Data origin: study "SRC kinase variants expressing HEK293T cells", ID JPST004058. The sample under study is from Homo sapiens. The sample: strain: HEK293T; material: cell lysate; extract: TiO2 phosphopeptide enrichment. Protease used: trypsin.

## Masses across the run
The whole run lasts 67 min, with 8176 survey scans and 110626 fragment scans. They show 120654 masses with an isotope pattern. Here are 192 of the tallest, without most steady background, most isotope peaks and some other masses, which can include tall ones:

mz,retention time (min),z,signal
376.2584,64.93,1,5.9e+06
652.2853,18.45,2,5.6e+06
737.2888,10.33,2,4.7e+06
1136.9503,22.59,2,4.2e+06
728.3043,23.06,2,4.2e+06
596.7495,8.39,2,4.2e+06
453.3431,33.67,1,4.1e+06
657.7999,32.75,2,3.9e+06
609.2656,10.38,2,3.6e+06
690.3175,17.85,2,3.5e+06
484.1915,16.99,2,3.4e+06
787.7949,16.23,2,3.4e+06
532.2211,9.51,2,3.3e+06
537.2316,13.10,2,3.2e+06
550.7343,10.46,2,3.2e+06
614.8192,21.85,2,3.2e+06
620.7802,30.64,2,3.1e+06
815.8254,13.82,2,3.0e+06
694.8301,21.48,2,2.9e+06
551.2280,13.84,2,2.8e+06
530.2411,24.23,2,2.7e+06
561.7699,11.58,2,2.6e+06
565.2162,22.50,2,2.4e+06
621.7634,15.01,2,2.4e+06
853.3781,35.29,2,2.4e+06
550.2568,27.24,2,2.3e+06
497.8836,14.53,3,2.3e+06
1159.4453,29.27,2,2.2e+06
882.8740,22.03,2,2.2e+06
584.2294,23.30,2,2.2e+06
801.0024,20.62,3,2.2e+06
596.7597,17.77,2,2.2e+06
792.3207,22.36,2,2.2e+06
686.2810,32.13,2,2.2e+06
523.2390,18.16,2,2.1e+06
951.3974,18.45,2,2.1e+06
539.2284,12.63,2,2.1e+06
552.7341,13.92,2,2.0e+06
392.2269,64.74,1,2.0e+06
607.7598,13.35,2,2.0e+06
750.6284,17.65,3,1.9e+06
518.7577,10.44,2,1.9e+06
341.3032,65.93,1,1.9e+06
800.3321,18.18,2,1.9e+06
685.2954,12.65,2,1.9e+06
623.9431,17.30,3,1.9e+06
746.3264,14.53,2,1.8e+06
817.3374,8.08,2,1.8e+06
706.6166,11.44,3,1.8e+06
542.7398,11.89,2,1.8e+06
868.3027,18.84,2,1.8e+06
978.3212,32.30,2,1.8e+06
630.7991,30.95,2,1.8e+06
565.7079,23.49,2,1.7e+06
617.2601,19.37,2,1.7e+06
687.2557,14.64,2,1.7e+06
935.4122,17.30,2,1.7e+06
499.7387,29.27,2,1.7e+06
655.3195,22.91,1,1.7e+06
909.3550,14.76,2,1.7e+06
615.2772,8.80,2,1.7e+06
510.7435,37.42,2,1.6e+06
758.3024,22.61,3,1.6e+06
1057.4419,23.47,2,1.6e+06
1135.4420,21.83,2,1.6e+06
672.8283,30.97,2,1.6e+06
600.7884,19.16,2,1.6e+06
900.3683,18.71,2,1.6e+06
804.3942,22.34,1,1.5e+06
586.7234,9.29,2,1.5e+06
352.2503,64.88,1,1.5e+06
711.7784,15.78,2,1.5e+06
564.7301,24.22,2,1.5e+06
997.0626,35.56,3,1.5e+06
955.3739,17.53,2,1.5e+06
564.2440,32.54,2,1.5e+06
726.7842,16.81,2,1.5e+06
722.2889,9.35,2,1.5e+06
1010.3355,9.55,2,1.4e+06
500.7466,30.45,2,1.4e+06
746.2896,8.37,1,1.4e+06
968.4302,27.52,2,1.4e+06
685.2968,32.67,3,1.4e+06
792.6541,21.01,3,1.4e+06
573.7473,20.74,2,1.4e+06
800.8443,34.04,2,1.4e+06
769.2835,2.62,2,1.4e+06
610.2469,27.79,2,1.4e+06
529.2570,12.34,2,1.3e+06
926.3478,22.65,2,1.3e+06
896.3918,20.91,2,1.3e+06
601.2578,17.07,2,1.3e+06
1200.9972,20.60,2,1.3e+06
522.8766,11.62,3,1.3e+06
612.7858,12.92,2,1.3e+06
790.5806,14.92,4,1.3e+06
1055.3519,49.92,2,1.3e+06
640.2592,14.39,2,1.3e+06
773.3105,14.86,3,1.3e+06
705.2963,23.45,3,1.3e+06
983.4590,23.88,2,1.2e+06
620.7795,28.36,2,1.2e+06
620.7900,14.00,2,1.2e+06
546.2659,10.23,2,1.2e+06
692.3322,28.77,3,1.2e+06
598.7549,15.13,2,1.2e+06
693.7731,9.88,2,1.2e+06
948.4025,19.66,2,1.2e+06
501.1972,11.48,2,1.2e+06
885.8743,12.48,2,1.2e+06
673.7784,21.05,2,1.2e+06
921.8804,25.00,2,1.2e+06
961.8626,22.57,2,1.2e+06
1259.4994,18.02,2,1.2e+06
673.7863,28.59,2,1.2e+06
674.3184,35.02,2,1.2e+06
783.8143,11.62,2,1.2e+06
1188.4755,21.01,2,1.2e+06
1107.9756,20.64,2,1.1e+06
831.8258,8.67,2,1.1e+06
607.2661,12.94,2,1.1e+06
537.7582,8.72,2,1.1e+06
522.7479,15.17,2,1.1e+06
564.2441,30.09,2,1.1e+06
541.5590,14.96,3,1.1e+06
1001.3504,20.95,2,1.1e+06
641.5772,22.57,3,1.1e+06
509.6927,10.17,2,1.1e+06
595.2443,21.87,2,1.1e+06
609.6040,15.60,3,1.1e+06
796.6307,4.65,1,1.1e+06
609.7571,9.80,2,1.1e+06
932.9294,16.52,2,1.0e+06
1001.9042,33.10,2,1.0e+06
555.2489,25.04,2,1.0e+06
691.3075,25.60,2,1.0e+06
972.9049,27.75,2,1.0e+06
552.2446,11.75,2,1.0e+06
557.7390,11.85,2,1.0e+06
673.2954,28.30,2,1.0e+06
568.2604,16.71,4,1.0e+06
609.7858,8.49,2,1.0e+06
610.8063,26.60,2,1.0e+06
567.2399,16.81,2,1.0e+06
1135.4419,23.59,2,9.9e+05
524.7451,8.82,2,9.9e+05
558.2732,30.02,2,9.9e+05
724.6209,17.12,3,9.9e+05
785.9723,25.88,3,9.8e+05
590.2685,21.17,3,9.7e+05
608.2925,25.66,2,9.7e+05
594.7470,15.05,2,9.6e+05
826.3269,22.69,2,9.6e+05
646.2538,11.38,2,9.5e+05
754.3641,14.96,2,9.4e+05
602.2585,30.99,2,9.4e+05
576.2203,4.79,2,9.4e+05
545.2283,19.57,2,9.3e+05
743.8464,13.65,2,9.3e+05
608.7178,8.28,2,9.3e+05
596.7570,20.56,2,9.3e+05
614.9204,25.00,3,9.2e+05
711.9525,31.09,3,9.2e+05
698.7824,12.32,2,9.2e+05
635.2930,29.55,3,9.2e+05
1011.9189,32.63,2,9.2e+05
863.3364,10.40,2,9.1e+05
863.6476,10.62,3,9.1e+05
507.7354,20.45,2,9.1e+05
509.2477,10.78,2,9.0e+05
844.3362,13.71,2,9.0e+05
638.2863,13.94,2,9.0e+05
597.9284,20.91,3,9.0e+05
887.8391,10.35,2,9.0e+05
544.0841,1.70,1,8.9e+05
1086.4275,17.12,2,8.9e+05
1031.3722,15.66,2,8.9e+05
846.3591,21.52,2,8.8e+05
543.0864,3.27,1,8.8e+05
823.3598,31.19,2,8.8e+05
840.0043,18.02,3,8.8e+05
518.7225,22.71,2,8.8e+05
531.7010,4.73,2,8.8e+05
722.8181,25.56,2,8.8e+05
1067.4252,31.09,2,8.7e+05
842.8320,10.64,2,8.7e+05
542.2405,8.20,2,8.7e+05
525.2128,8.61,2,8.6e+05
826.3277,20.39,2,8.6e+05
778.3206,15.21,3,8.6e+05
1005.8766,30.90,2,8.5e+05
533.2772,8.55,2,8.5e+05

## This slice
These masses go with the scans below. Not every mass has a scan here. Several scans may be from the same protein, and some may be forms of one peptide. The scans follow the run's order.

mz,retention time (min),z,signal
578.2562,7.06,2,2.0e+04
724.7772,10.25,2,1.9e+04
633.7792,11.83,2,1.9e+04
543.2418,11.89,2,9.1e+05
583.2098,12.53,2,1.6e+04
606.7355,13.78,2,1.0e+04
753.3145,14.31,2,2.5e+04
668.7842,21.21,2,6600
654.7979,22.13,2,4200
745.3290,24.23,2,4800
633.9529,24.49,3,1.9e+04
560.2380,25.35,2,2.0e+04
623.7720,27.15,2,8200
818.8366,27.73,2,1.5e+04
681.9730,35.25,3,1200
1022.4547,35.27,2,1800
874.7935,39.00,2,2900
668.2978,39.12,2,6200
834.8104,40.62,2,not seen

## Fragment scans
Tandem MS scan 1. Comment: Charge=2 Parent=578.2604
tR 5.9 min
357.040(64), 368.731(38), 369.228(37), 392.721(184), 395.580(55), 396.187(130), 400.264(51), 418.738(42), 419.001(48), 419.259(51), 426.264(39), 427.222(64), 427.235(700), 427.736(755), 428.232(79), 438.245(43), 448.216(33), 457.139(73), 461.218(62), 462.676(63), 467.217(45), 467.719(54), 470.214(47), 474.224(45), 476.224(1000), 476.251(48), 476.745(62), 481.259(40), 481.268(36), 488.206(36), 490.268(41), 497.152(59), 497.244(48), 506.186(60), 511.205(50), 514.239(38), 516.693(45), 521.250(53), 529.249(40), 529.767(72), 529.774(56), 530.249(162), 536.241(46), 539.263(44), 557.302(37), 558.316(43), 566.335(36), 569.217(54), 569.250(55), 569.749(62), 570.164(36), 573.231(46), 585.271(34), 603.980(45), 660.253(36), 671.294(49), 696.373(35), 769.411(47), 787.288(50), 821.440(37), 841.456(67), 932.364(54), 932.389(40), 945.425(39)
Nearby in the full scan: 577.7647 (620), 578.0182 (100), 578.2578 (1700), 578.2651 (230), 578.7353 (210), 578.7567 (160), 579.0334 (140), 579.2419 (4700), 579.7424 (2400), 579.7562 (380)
Best hit: ESTSSKS(+79.97)PPR
Posterior probability: 65%
From: General transcription factor II-I (GTF2I, P78347), if the peptide is right
Fragment matches: 369.228 y_3 +PPR | 470.214 y_8++ | 787.288 b_7 | 438.245 y_4-H3PO4 | 566.335 y_5-H3PO4 | 841.456 y_8-H3PO4 | 461.218 y_8-H2O++ | 569.250 parent-H2O++ | 569.749 parent-NH3++

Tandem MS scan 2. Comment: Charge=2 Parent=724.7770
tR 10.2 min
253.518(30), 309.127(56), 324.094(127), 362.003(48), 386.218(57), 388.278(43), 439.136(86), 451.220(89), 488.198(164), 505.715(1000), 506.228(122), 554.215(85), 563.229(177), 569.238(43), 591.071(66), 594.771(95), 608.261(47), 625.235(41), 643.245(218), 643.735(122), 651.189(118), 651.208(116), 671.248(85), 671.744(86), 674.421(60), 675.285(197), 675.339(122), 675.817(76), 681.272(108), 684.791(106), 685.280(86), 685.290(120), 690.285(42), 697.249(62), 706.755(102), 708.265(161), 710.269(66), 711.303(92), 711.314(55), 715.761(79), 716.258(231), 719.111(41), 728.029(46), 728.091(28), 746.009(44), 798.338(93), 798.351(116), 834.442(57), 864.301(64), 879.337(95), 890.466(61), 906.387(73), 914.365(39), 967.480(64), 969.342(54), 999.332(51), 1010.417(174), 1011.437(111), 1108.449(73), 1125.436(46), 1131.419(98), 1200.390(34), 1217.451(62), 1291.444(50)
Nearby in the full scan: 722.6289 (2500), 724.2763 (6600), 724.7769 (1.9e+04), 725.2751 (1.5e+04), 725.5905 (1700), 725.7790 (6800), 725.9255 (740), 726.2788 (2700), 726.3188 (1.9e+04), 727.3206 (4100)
Best hit: YC(+57.02)DPDSY(+79.97)HRR
Posterior probability: 98%
From: Splicing factor U2AF 65 kDa subunit (U2AF2, P26368)
Fragment matches: 711.303 y_4 | 798.338 y_5 +S | 1010.417 y_7 +PD | 505.715 y_7++ | 1125.436 y_8 +D | 563.229 y_8++ | 643.245 y_9++ +C(+57.02) | 439.136 b_3 +YC(+57.02)D | 651.208 b_5 +PD | 554.215 y_8-H2O++ | 715.761 parent-H2O++ | 716.258 parent-NH3++

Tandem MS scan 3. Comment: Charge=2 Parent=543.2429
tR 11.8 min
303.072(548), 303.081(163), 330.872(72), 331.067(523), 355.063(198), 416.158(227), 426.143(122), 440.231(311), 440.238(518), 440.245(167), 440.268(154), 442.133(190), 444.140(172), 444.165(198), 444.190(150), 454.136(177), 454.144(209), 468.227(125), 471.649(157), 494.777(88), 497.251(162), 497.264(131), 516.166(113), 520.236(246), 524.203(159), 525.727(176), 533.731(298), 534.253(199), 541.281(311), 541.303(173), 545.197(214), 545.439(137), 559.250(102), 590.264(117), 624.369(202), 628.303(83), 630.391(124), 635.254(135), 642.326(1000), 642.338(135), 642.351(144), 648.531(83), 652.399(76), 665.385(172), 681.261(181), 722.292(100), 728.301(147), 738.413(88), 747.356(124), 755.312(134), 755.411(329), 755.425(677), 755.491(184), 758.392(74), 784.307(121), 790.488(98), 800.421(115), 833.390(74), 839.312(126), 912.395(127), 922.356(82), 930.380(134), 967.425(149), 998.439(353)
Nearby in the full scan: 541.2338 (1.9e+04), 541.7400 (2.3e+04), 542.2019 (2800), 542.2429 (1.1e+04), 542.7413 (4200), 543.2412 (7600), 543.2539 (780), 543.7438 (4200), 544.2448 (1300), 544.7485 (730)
Best hit: SY(+79.97)LTTHQR
Posterior probability: 98%
From: Zinc finger protein 267 (ZNF267, Q14586)
Fragment matches: 440.238 y_3 +HQR | 541.281 y_4 +T | 642.326 y_5 +T | 755.411 y_6 +L | 998.439 y_7 +Y(+79.97) | 331.067 b_2 +SY(+79.97) | 545.197 b_4 +LT | 426.143 b_3-H2O | 303.072 a_2 | 416.158 a_3

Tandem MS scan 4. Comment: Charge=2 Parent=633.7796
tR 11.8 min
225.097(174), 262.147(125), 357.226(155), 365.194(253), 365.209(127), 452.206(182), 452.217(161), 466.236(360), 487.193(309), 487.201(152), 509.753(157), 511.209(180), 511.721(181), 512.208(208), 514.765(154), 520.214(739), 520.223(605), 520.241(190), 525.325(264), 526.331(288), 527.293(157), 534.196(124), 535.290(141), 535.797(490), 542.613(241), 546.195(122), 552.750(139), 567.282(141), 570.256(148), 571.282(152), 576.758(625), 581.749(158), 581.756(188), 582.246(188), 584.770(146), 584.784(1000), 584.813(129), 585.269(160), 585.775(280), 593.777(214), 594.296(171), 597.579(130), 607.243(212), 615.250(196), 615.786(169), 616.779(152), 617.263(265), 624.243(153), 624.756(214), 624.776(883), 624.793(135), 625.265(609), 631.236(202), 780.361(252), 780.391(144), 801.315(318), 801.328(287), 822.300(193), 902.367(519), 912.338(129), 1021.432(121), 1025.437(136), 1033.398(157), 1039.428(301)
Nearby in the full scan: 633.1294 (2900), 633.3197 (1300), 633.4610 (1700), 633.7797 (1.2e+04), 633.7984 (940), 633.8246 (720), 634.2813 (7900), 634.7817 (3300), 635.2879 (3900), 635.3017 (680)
Best hit: NIHTGEQPY(+79.97)K
Posterior probability: 99%
From: Zinc finger protein 675 (ZNF675, Q8TD23)
Fragment matches: 487.193 y_3 +PY(+79.97)K | 615.250 y_4 +Q | 801.315 y_6 +GE | 902.367 y_7 +T | 1039.428 y_8 +H | 520.214 y_8++ | 576.758 y_9++ +I | 365.194 b_3 +NIH | 466.236 b_4 +T | 780.361 b_7 +GEQ | 511.209 y_8-H2O++ | 584.784 parent-H3PO4++ | 624.776 parent-H2O++ | 625.265 parent-NH3++

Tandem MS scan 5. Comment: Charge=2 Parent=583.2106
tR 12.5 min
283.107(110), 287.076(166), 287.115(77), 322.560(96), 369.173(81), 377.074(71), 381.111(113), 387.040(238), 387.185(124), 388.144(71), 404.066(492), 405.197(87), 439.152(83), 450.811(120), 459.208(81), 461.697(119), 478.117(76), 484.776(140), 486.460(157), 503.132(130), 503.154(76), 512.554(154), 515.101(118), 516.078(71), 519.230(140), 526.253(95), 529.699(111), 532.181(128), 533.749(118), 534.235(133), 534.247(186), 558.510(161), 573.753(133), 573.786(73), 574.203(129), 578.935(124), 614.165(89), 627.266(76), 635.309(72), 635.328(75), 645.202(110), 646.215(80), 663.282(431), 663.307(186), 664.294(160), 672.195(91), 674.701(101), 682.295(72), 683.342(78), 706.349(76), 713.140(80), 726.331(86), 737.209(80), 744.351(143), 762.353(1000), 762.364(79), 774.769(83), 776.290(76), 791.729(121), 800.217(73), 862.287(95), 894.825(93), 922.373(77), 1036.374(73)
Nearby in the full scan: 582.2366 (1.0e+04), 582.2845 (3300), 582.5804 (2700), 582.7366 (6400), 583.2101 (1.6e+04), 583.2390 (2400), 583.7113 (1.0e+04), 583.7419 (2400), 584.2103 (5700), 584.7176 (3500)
Best hit: Y(+79.97)C(+57.02)VEEEEK
Posterior probability: 99%
From: General transcription factor II-I (GTF2I, P78347)
Fragment matches: 405.197 y_3 +EEK | 534.235 y_4 +E | 663.282 y_5 +E | 762.353 y_6 +V | 922.373 y_7 +C(+57.02) | 461.697 y_7++ | 404.066 b_2 +Y(+79.97)C(+57.02) | 503.132 b_3 +V | 387.185 y_3-H2O | 744.351 y_6-H2O | 614.165 b_4-H2O | 574.203 parent-H2O++

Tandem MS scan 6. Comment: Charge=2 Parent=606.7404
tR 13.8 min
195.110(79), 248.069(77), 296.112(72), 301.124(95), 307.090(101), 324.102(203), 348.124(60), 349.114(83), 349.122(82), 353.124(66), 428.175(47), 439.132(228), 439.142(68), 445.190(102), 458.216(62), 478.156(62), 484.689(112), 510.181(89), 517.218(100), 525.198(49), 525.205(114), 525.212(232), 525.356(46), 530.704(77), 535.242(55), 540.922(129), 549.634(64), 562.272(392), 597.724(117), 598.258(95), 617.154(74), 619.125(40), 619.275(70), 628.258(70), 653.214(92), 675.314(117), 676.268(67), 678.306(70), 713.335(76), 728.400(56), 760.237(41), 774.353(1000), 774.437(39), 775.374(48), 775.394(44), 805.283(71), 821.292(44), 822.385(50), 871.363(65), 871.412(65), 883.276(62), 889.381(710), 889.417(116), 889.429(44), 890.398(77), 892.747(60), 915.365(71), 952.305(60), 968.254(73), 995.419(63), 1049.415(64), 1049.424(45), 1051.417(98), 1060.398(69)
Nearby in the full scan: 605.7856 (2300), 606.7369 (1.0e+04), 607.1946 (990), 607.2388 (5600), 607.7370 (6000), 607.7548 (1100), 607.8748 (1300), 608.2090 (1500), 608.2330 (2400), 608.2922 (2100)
Relative to scan 2, the neutral mass is about 236.07 Da lighter. The peaks in common include that scan's b_3. Shifted by that mass, divided by the ion's charge: that scan's y_5 to 562.272 (y_4 here), y_7 to 774.353 (y_6 here), y_8 to 889.381 (y_7 here), y_8++ to 445.190 (y_7++ here), y_9++ to 525.212 (y_8++ here).
Best hit: YC(+57.02)DPDSYHR
Posterior probability: 98%
From: Splicing factor U2AF 65 kDa subunit (U2AF2, P26368)
Fragment matches: 562.272 y_4 | 774.353 y_6 +PD | 889.381 y_7 +D | 445.190 y_7++ | 1049.415 y_8 +C(+57.02) | 525.212 y_8++ | 324.102 b_2 +YC(+57.02) | 439.132 b_3 +D | 458.216 y_3-NH3 | 871.363 y_7-H2O | 296.112 a_2

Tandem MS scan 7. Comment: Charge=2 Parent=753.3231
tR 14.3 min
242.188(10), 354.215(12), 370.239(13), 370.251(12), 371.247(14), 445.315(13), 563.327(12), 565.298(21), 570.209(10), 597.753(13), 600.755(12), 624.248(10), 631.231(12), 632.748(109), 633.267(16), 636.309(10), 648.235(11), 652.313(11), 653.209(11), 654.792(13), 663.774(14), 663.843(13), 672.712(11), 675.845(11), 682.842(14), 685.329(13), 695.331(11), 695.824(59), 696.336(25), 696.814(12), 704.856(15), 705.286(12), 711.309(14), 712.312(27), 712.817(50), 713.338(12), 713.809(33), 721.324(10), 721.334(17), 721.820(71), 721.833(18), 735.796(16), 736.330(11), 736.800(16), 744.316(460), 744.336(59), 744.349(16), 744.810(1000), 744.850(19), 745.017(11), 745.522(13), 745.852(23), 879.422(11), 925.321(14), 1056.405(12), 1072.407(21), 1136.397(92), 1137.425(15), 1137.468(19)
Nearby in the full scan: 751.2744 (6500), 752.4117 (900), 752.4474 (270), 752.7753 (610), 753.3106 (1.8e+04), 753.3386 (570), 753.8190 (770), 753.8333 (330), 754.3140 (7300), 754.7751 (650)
Best hit: QIKPDM(+15.99)ETY(+79.97)ER
Posterior probability: 85%
Other contenders: QIKPDM(+15.99)ET(+79.97)YER (5%)
Too few site-determining ions to place the modification firmly.
From: Pre-mRNA-splicing factor SYF2 (SYF2, O95926)
Fragment matches for the first candidate: 648.235 y_4 | 1136.397 y_8 | 632.748 y_9++ +K | 370.251 b_3 +QIK | 600.755 y_9-CH4SO++ | 624.248 y_9-NH3++ | 565.298 b_5-NH3 | 721.324 parent-CH4SO++ | 744.316 parent-H2O++ | 744.810 parent-NH3++ | 242.188 internal IK

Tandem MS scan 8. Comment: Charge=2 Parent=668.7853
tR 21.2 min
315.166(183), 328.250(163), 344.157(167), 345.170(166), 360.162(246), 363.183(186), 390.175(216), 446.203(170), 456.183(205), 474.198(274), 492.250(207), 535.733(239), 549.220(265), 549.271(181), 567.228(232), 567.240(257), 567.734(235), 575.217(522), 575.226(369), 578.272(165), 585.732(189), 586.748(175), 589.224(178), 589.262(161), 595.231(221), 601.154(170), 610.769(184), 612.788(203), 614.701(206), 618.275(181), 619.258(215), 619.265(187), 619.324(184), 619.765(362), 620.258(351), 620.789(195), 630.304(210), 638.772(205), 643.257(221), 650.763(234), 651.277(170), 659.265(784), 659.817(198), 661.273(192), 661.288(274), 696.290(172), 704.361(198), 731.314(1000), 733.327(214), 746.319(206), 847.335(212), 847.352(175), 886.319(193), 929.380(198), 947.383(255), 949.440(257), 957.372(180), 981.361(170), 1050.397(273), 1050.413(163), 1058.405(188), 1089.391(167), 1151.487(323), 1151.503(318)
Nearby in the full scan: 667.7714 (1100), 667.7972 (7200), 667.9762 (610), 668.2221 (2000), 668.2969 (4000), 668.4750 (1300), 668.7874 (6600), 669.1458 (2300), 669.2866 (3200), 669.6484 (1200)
Best hit: GQGFTDGVY(+79.97)QGK
Posterior probability: 90%
From: Ubiquitin carboxyl-terminal hydrolase CYLD (CYLD, Q9NQC7)
Fragment matches: 575.226 y_4 | 731.314 y_6 +GV | 947.383 y_8 +TD | 474.198 y_8++ | 1151.487 y_10 +GF | 390.175 b_4 | 315.166 y_3-NH3 | 929.380 y_8-H2O | 567.240 y_10-H2O++ | 567.734 y_10-NH3++ | 589.224 b_6-NH3

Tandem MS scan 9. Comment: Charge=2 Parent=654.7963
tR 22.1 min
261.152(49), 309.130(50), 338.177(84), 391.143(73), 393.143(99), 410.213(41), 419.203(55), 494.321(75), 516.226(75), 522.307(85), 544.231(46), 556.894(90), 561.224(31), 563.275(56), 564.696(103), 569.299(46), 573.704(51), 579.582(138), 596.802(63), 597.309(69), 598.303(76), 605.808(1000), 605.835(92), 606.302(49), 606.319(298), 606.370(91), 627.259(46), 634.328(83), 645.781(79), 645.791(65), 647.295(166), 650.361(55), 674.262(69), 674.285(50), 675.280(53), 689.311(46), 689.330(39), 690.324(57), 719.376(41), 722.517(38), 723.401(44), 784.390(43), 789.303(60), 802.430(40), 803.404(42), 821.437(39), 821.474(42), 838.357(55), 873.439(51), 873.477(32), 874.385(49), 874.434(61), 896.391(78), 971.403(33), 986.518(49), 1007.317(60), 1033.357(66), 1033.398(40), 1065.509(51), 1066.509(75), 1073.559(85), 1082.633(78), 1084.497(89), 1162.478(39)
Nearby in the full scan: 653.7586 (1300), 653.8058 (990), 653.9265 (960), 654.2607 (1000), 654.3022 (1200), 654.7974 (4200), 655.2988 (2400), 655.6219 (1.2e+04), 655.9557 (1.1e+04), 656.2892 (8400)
Best hit: HSLALGS(+79.97)ATEDK
Posterior probability: 85%
Other contenders: HSLALGSAT(+79.97)EDK (10%)
Too few site-determining ions to place the modification firmly.
From: Nucleoporin NUP188 (NUP188, Q5SRE5)
Fragment matches for the first candidate: 563.275 y_5 | 971.403 y_9 | 1084.497 y_10 +L | 338.177 b_3 +HSL | 522.307 b_5 +AL | 1162.478 b_11 | 689.311 y_7-H3PO4 | 873.439 y_9-H3PO4 | 986.518 y_10-H3PO4 | 1073.559 y_11-H3PO4 | 719.376 b_8-H3PO4 | 605.808 parent-H3PO4++ | 645.791 parent-H2O++

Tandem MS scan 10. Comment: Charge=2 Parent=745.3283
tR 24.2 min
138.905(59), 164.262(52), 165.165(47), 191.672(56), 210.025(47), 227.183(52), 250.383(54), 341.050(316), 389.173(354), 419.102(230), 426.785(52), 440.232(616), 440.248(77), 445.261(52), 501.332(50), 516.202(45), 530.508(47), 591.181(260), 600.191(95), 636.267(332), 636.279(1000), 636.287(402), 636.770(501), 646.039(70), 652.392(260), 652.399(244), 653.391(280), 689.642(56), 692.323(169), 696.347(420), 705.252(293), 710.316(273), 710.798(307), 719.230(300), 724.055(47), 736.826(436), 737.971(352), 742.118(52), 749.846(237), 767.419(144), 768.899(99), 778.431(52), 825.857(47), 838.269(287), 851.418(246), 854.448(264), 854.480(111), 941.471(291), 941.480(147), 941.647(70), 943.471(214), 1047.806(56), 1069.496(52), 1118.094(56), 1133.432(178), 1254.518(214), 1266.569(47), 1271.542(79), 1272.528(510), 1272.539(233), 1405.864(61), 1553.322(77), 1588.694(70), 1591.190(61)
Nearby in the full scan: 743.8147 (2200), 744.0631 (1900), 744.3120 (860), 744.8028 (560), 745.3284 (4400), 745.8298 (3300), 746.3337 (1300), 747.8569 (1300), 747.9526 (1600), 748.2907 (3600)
Best hit: AFSY(+79.97)SSDVIQHR
Posterior probability: 98%
From: Zinc finger protein 267 (ZNF267, Q14586)
Fragment matches: 440.232 y_3 +QHR | 652.392 y_5 +VI | 767.419 y_6 +D | 854.448 y_7 +S | 941.480 y_8 +S | 1271.542 y_10 +SY(+79.97) | 636.279 y_10++ | 838.269 b_7 | 1254.518 y_10-NH3 | 696.347 parent-H3PO4++

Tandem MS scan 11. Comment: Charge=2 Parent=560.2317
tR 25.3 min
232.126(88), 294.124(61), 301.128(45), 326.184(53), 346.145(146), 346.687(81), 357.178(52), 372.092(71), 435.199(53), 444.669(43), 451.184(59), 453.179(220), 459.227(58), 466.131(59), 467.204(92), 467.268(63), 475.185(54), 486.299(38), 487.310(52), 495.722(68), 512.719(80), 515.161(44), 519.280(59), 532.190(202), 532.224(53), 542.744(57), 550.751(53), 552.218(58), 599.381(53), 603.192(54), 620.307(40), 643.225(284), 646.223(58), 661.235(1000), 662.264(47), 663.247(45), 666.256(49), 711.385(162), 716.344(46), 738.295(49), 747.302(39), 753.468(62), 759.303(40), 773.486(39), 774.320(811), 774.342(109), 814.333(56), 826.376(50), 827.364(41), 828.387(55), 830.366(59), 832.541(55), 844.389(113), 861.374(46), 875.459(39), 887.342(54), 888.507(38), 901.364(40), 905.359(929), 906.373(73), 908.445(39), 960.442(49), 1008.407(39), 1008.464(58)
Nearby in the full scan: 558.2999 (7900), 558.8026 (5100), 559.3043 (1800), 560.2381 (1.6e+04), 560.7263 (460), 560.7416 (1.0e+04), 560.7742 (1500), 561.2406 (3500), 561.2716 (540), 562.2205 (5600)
Best hit: DVMLENY(+79.97)R
Posterior probability: 99%
From: Zinc finger protein 267 (ZNF267, Q14586) (or a close relative)
Fragment matches: 532.190 y_3 +NY(+79.97)R | 661.235 y_4 +E | 774.320 y_5 +L | 905.359 y_6 +M | 453.179 y_6++ | 346.145 b_3 +DVM | 459.227 b_4 +L | 515.161 y_3-NH3 | 643.225 y_4-H2O | 887.342 y_6-H2O | 444.669 y_6-NH3++ | 357.178 internal LEN

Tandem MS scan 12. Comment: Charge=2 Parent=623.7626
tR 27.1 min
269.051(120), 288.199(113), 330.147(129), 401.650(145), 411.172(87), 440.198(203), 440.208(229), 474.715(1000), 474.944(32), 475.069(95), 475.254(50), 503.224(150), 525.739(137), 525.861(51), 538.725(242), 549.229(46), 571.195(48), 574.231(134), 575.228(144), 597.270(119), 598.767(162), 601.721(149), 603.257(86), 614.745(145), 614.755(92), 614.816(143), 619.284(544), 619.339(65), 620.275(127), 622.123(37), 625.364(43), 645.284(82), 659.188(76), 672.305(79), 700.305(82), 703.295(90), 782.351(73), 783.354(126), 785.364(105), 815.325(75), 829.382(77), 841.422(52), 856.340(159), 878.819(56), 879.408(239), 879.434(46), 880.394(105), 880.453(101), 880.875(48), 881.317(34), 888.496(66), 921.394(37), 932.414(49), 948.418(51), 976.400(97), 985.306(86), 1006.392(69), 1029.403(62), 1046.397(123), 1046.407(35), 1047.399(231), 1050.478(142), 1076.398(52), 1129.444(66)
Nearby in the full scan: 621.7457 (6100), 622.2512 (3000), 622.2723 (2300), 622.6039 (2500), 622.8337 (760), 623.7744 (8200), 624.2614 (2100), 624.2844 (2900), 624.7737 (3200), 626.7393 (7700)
Best hit: VTS(+79.97)PYWEER
Posterior probability: 99%
From: Ubiquitin carboxyl-terminal hydrolase CYLD (CYLD, Q9NQC7)
Fragment matches: 619.284 y_4 | 782.351 y_5 +Y | 879.408 y_6 +P | 440.208 y_6++ | 1046.397 y_7 +S(+79.97) | 574.231 y_8++ +T | 948.418 y_7-H3PO4 | 474.715 y_7-H3PO4++ | 1129.444 y_8-H2O | 614.755 parent-H2O++

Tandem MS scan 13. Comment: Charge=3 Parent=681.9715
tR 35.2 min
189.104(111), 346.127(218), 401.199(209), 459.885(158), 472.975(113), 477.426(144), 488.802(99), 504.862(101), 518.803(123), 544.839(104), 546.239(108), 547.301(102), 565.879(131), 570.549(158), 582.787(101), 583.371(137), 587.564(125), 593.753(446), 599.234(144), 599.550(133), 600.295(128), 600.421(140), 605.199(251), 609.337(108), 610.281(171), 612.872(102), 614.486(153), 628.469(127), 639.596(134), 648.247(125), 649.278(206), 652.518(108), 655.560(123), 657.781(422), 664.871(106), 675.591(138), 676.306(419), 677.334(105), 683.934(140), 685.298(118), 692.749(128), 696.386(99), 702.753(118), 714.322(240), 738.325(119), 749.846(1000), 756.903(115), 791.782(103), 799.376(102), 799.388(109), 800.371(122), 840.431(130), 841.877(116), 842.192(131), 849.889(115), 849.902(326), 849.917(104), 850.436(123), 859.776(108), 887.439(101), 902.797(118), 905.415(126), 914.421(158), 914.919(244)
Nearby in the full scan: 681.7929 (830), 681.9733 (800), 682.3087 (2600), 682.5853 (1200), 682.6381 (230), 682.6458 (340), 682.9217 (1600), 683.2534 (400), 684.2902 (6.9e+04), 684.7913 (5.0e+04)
Best hit: SEETVAIQPDVFSHY(+79.97)NK
Posterior probability: 90%
From: Zinc finger protein 267 (ZNF267, Q14586)
Fragment matches: 593.753 y_9++ | 657.781 y_10++ +Q | 714.322 y_11++ +I | 749.846 y_12++ +A | 799.376 y_13++ +V | 849.902 y_14++ +T | 914.421 y_15++ +E | 346.127 b_3 +SEE | 546.239 b_5 +TV | 905.415 y_15-H2O++ | 676.306 parent-NH3+++ | 914.919 y_15++ isotope

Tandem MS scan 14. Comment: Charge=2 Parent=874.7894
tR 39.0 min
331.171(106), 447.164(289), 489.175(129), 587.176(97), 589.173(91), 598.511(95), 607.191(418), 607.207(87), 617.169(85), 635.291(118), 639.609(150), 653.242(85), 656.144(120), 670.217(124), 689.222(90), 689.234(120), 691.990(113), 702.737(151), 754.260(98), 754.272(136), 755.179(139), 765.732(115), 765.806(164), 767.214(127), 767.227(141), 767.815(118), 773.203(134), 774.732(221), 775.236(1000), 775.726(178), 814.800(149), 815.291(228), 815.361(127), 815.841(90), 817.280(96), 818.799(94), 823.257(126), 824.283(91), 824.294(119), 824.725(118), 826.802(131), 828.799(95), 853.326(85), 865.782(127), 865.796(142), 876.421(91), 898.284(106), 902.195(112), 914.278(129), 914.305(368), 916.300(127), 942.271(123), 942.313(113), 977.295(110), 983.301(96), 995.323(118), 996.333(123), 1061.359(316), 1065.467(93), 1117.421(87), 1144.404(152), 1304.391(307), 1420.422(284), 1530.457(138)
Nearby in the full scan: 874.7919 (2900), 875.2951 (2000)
Best hit: TVEDY(+79.97)FC(+57.02)FC(+57.02)Y(+79.97)GK
Posterior probability: 99%
From: General transcription factor II-I (GTF2I, P78347)
Fragment matches: 447.164 y_3 +Y(+79.97)GK | 607.191 y_4 +C(+57.02) | 754.260 y_5 +F | 914.305 y_6 +C(+57.02) | 1061.359 y_7 +F | 1304.391 y_8 +Y(+79.97) | 774.732 y_10++ +ED | 995.323 b_7 | 1530.457 y_10-H2O | 765.732 y_10-H2O++ | 670.217 b_5-H2O | 817.280 b_6-H2O | 865.782 parent-H2O++ | 587.176 internal VEDY(+79.97) | 996.333 b_7 isotope

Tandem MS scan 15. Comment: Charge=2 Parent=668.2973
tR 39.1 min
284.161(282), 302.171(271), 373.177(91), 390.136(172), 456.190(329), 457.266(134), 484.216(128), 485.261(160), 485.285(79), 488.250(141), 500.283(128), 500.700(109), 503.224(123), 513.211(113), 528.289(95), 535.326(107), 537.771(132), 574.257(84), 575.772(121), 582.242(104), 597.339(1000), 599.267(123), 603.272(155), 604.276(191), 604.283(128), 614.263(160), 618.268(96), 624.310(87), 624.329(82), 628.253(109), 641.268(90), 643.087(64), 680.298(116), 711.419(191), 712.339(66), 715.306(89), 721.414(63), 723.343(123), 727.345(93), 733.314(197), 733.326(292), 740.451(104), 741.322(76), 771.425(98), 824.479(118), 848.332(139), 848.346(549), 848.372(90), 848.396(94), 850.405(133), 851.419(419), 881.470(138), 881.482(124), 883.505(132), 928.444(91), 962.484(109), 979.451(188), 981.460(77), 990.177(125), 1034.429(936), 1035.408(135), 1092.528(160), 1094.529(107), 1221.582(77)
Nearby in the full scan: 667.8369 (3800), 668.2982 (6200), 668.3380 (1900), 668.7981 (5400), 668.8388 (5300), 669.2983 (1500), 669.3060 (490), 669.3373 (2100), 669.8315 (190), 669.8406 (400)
Best hit: TSIWDETLY(+79.97)K
Posterior probability: 99%
From: Ras-related GTP-binding protein A (RRAGA, Q7L523) (or a close relative)
Fragment matches: 390.136 y_2 +Y(+79.97)K | 503.224 y_3 +L | 604.276 y_4 +T | 733.314 y_5 +E | 848.346 y_6 +D | 1034.429 y_7 +W | 574.257 y_8++ +I | 302.171 b_3 +TSI | 488.250 b_4 +W | 603.272 b_5 +D | 715.306 y_5-H2O | 284.161 b_3-H2O | 928.444 b_8-H2O

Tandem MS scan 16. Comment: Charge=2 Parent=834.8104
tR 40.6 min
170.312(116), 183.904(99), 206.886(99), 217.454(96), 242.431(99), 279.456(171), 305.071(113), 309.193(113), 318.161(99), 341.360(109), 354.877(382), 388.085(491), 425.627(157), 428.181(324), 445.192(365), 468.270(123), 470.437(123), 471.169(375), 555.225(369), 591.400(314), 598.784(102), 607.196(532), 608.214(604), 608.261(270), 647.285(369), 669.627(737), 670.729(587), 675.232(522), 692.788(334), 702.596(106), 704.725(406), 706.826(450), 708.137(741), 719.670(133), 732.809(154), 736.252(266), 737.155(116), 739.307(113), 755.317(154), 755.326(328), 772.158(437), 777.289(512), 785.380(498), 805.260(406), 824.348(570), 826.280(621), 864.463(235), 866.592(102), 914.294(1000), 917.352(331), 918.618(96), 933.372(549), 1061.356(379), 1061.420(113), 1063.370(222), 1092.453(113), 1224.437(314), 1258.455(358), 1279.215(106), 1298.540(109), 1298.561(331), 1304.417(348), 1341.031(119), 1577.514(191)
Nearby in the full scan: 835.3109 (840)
Relative to scan 14, the neutral mass is about 79.96 Da lighter. Shared peaks include that scan's y_4, y_6 and y_7. Shifted by that mass: scan 14's y_8 to 1224.437.
Best hit: TVEDYFC(+57.02)FC(+57.02)Y(+79.97)GK
Posterior probability: 90%
From: General transcription factor II-I (GTF2I, P78347)
Fragment matches: 607.196 y_4 | 914.294 y_6 +C(+57.02)F | 1061.356 y_7 +F | 1224.437 y_8 +Y | 445.192 b_4 | 608.261 b_5 +Y | 755.326 b_6 +F | 826.280 parent-NH3++

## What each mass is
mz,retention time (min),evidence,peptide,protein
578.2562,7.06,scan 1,ESTSSKS(+79.97)PPR (uncertain),"GTF2I, if the peptide is right"
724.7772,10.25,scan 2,YC(+57.02)DPDSY(+79.97)HRR,U2AF2
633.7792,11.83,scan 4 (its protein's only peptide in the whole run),NIHTGEQPY(+79.97)K,ZNF675 (rests on one peptide)
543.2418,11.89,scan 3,SY(+79.97)LTTHQR,ZNF267
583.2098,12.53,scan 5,Y(+79.97)C(+57.02)VEEEEK,GTF2I
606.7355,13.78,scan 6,YC(+57.02)DPDSYHR,U2AF2
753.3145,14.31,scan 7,QIKPDM(+15.99)ETY(+79.97)ER (site uncertain),SYF2
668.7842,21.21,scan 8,GQGFTDGVY(+79.97)QGK,CYLD
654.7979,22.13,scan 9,HSLALGS(+79.97)ATEDK (site uncertain),NUP188
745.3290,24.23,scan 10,AFSY(+79.97)SSDVIQHR,ZNF267
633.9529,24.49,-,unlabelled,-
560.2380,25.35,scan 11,DVMLENY(+79.97)R,ZNF267 (or a close relative)
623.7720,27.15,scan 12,VTS(+79.97)PYWEER,CYLD
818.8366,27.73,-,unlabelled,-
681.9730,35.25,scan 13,SEETVAIQPDVFSHY(+79.97)NK,ZNF267
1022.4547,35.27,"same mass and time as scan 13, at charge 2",SEETVAIQPDVFSHY(+79.97)NK,ZNF267
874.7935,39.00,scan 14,TVEDY(+79.97)FC(+57.02)FC(+57.02)Y(+79.97)GK,GTF2I
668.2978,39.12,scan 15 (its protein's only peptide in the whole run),TSIWDETLY(+79.97)K,RRAGA (or a close relative) (rests on one peptide)
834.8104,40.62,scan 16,TVEDYFC(+57.02)FC(+57.02)Y(+79.97)GK,GTF2I

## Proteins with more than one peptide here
- Scans 2 and 6: 2 peptides of Splicing factor U2AF 65 kDa subunit (U2AF2, P26368). These scans cover residues 463-472 of its 475 residues.
- Scans 3, 10, 11 and 13: 4 peptides of Zinc finger protein 267 (ZNF267, Q14586). These scans cover residues 31-38, 67-83, 612-623 and 645-652 of its 743 residues. 1 of the peptides could also come from a close relative.
- Scans 5, 14 and 16: 2 peptides of General transcription factor II-I (GTF2I, P78347). These scans cover residues 79-86 and 115-126 of its 998 residues. Scan 1 may belong here too.
- Scans 8 and 12: 2 peptides of Ubiquitin carboxyl-terminal hydrolase CYLD (CYLD, Q9NQC7). These scans cover residues 11-19 and 173-184 of its 956 residues.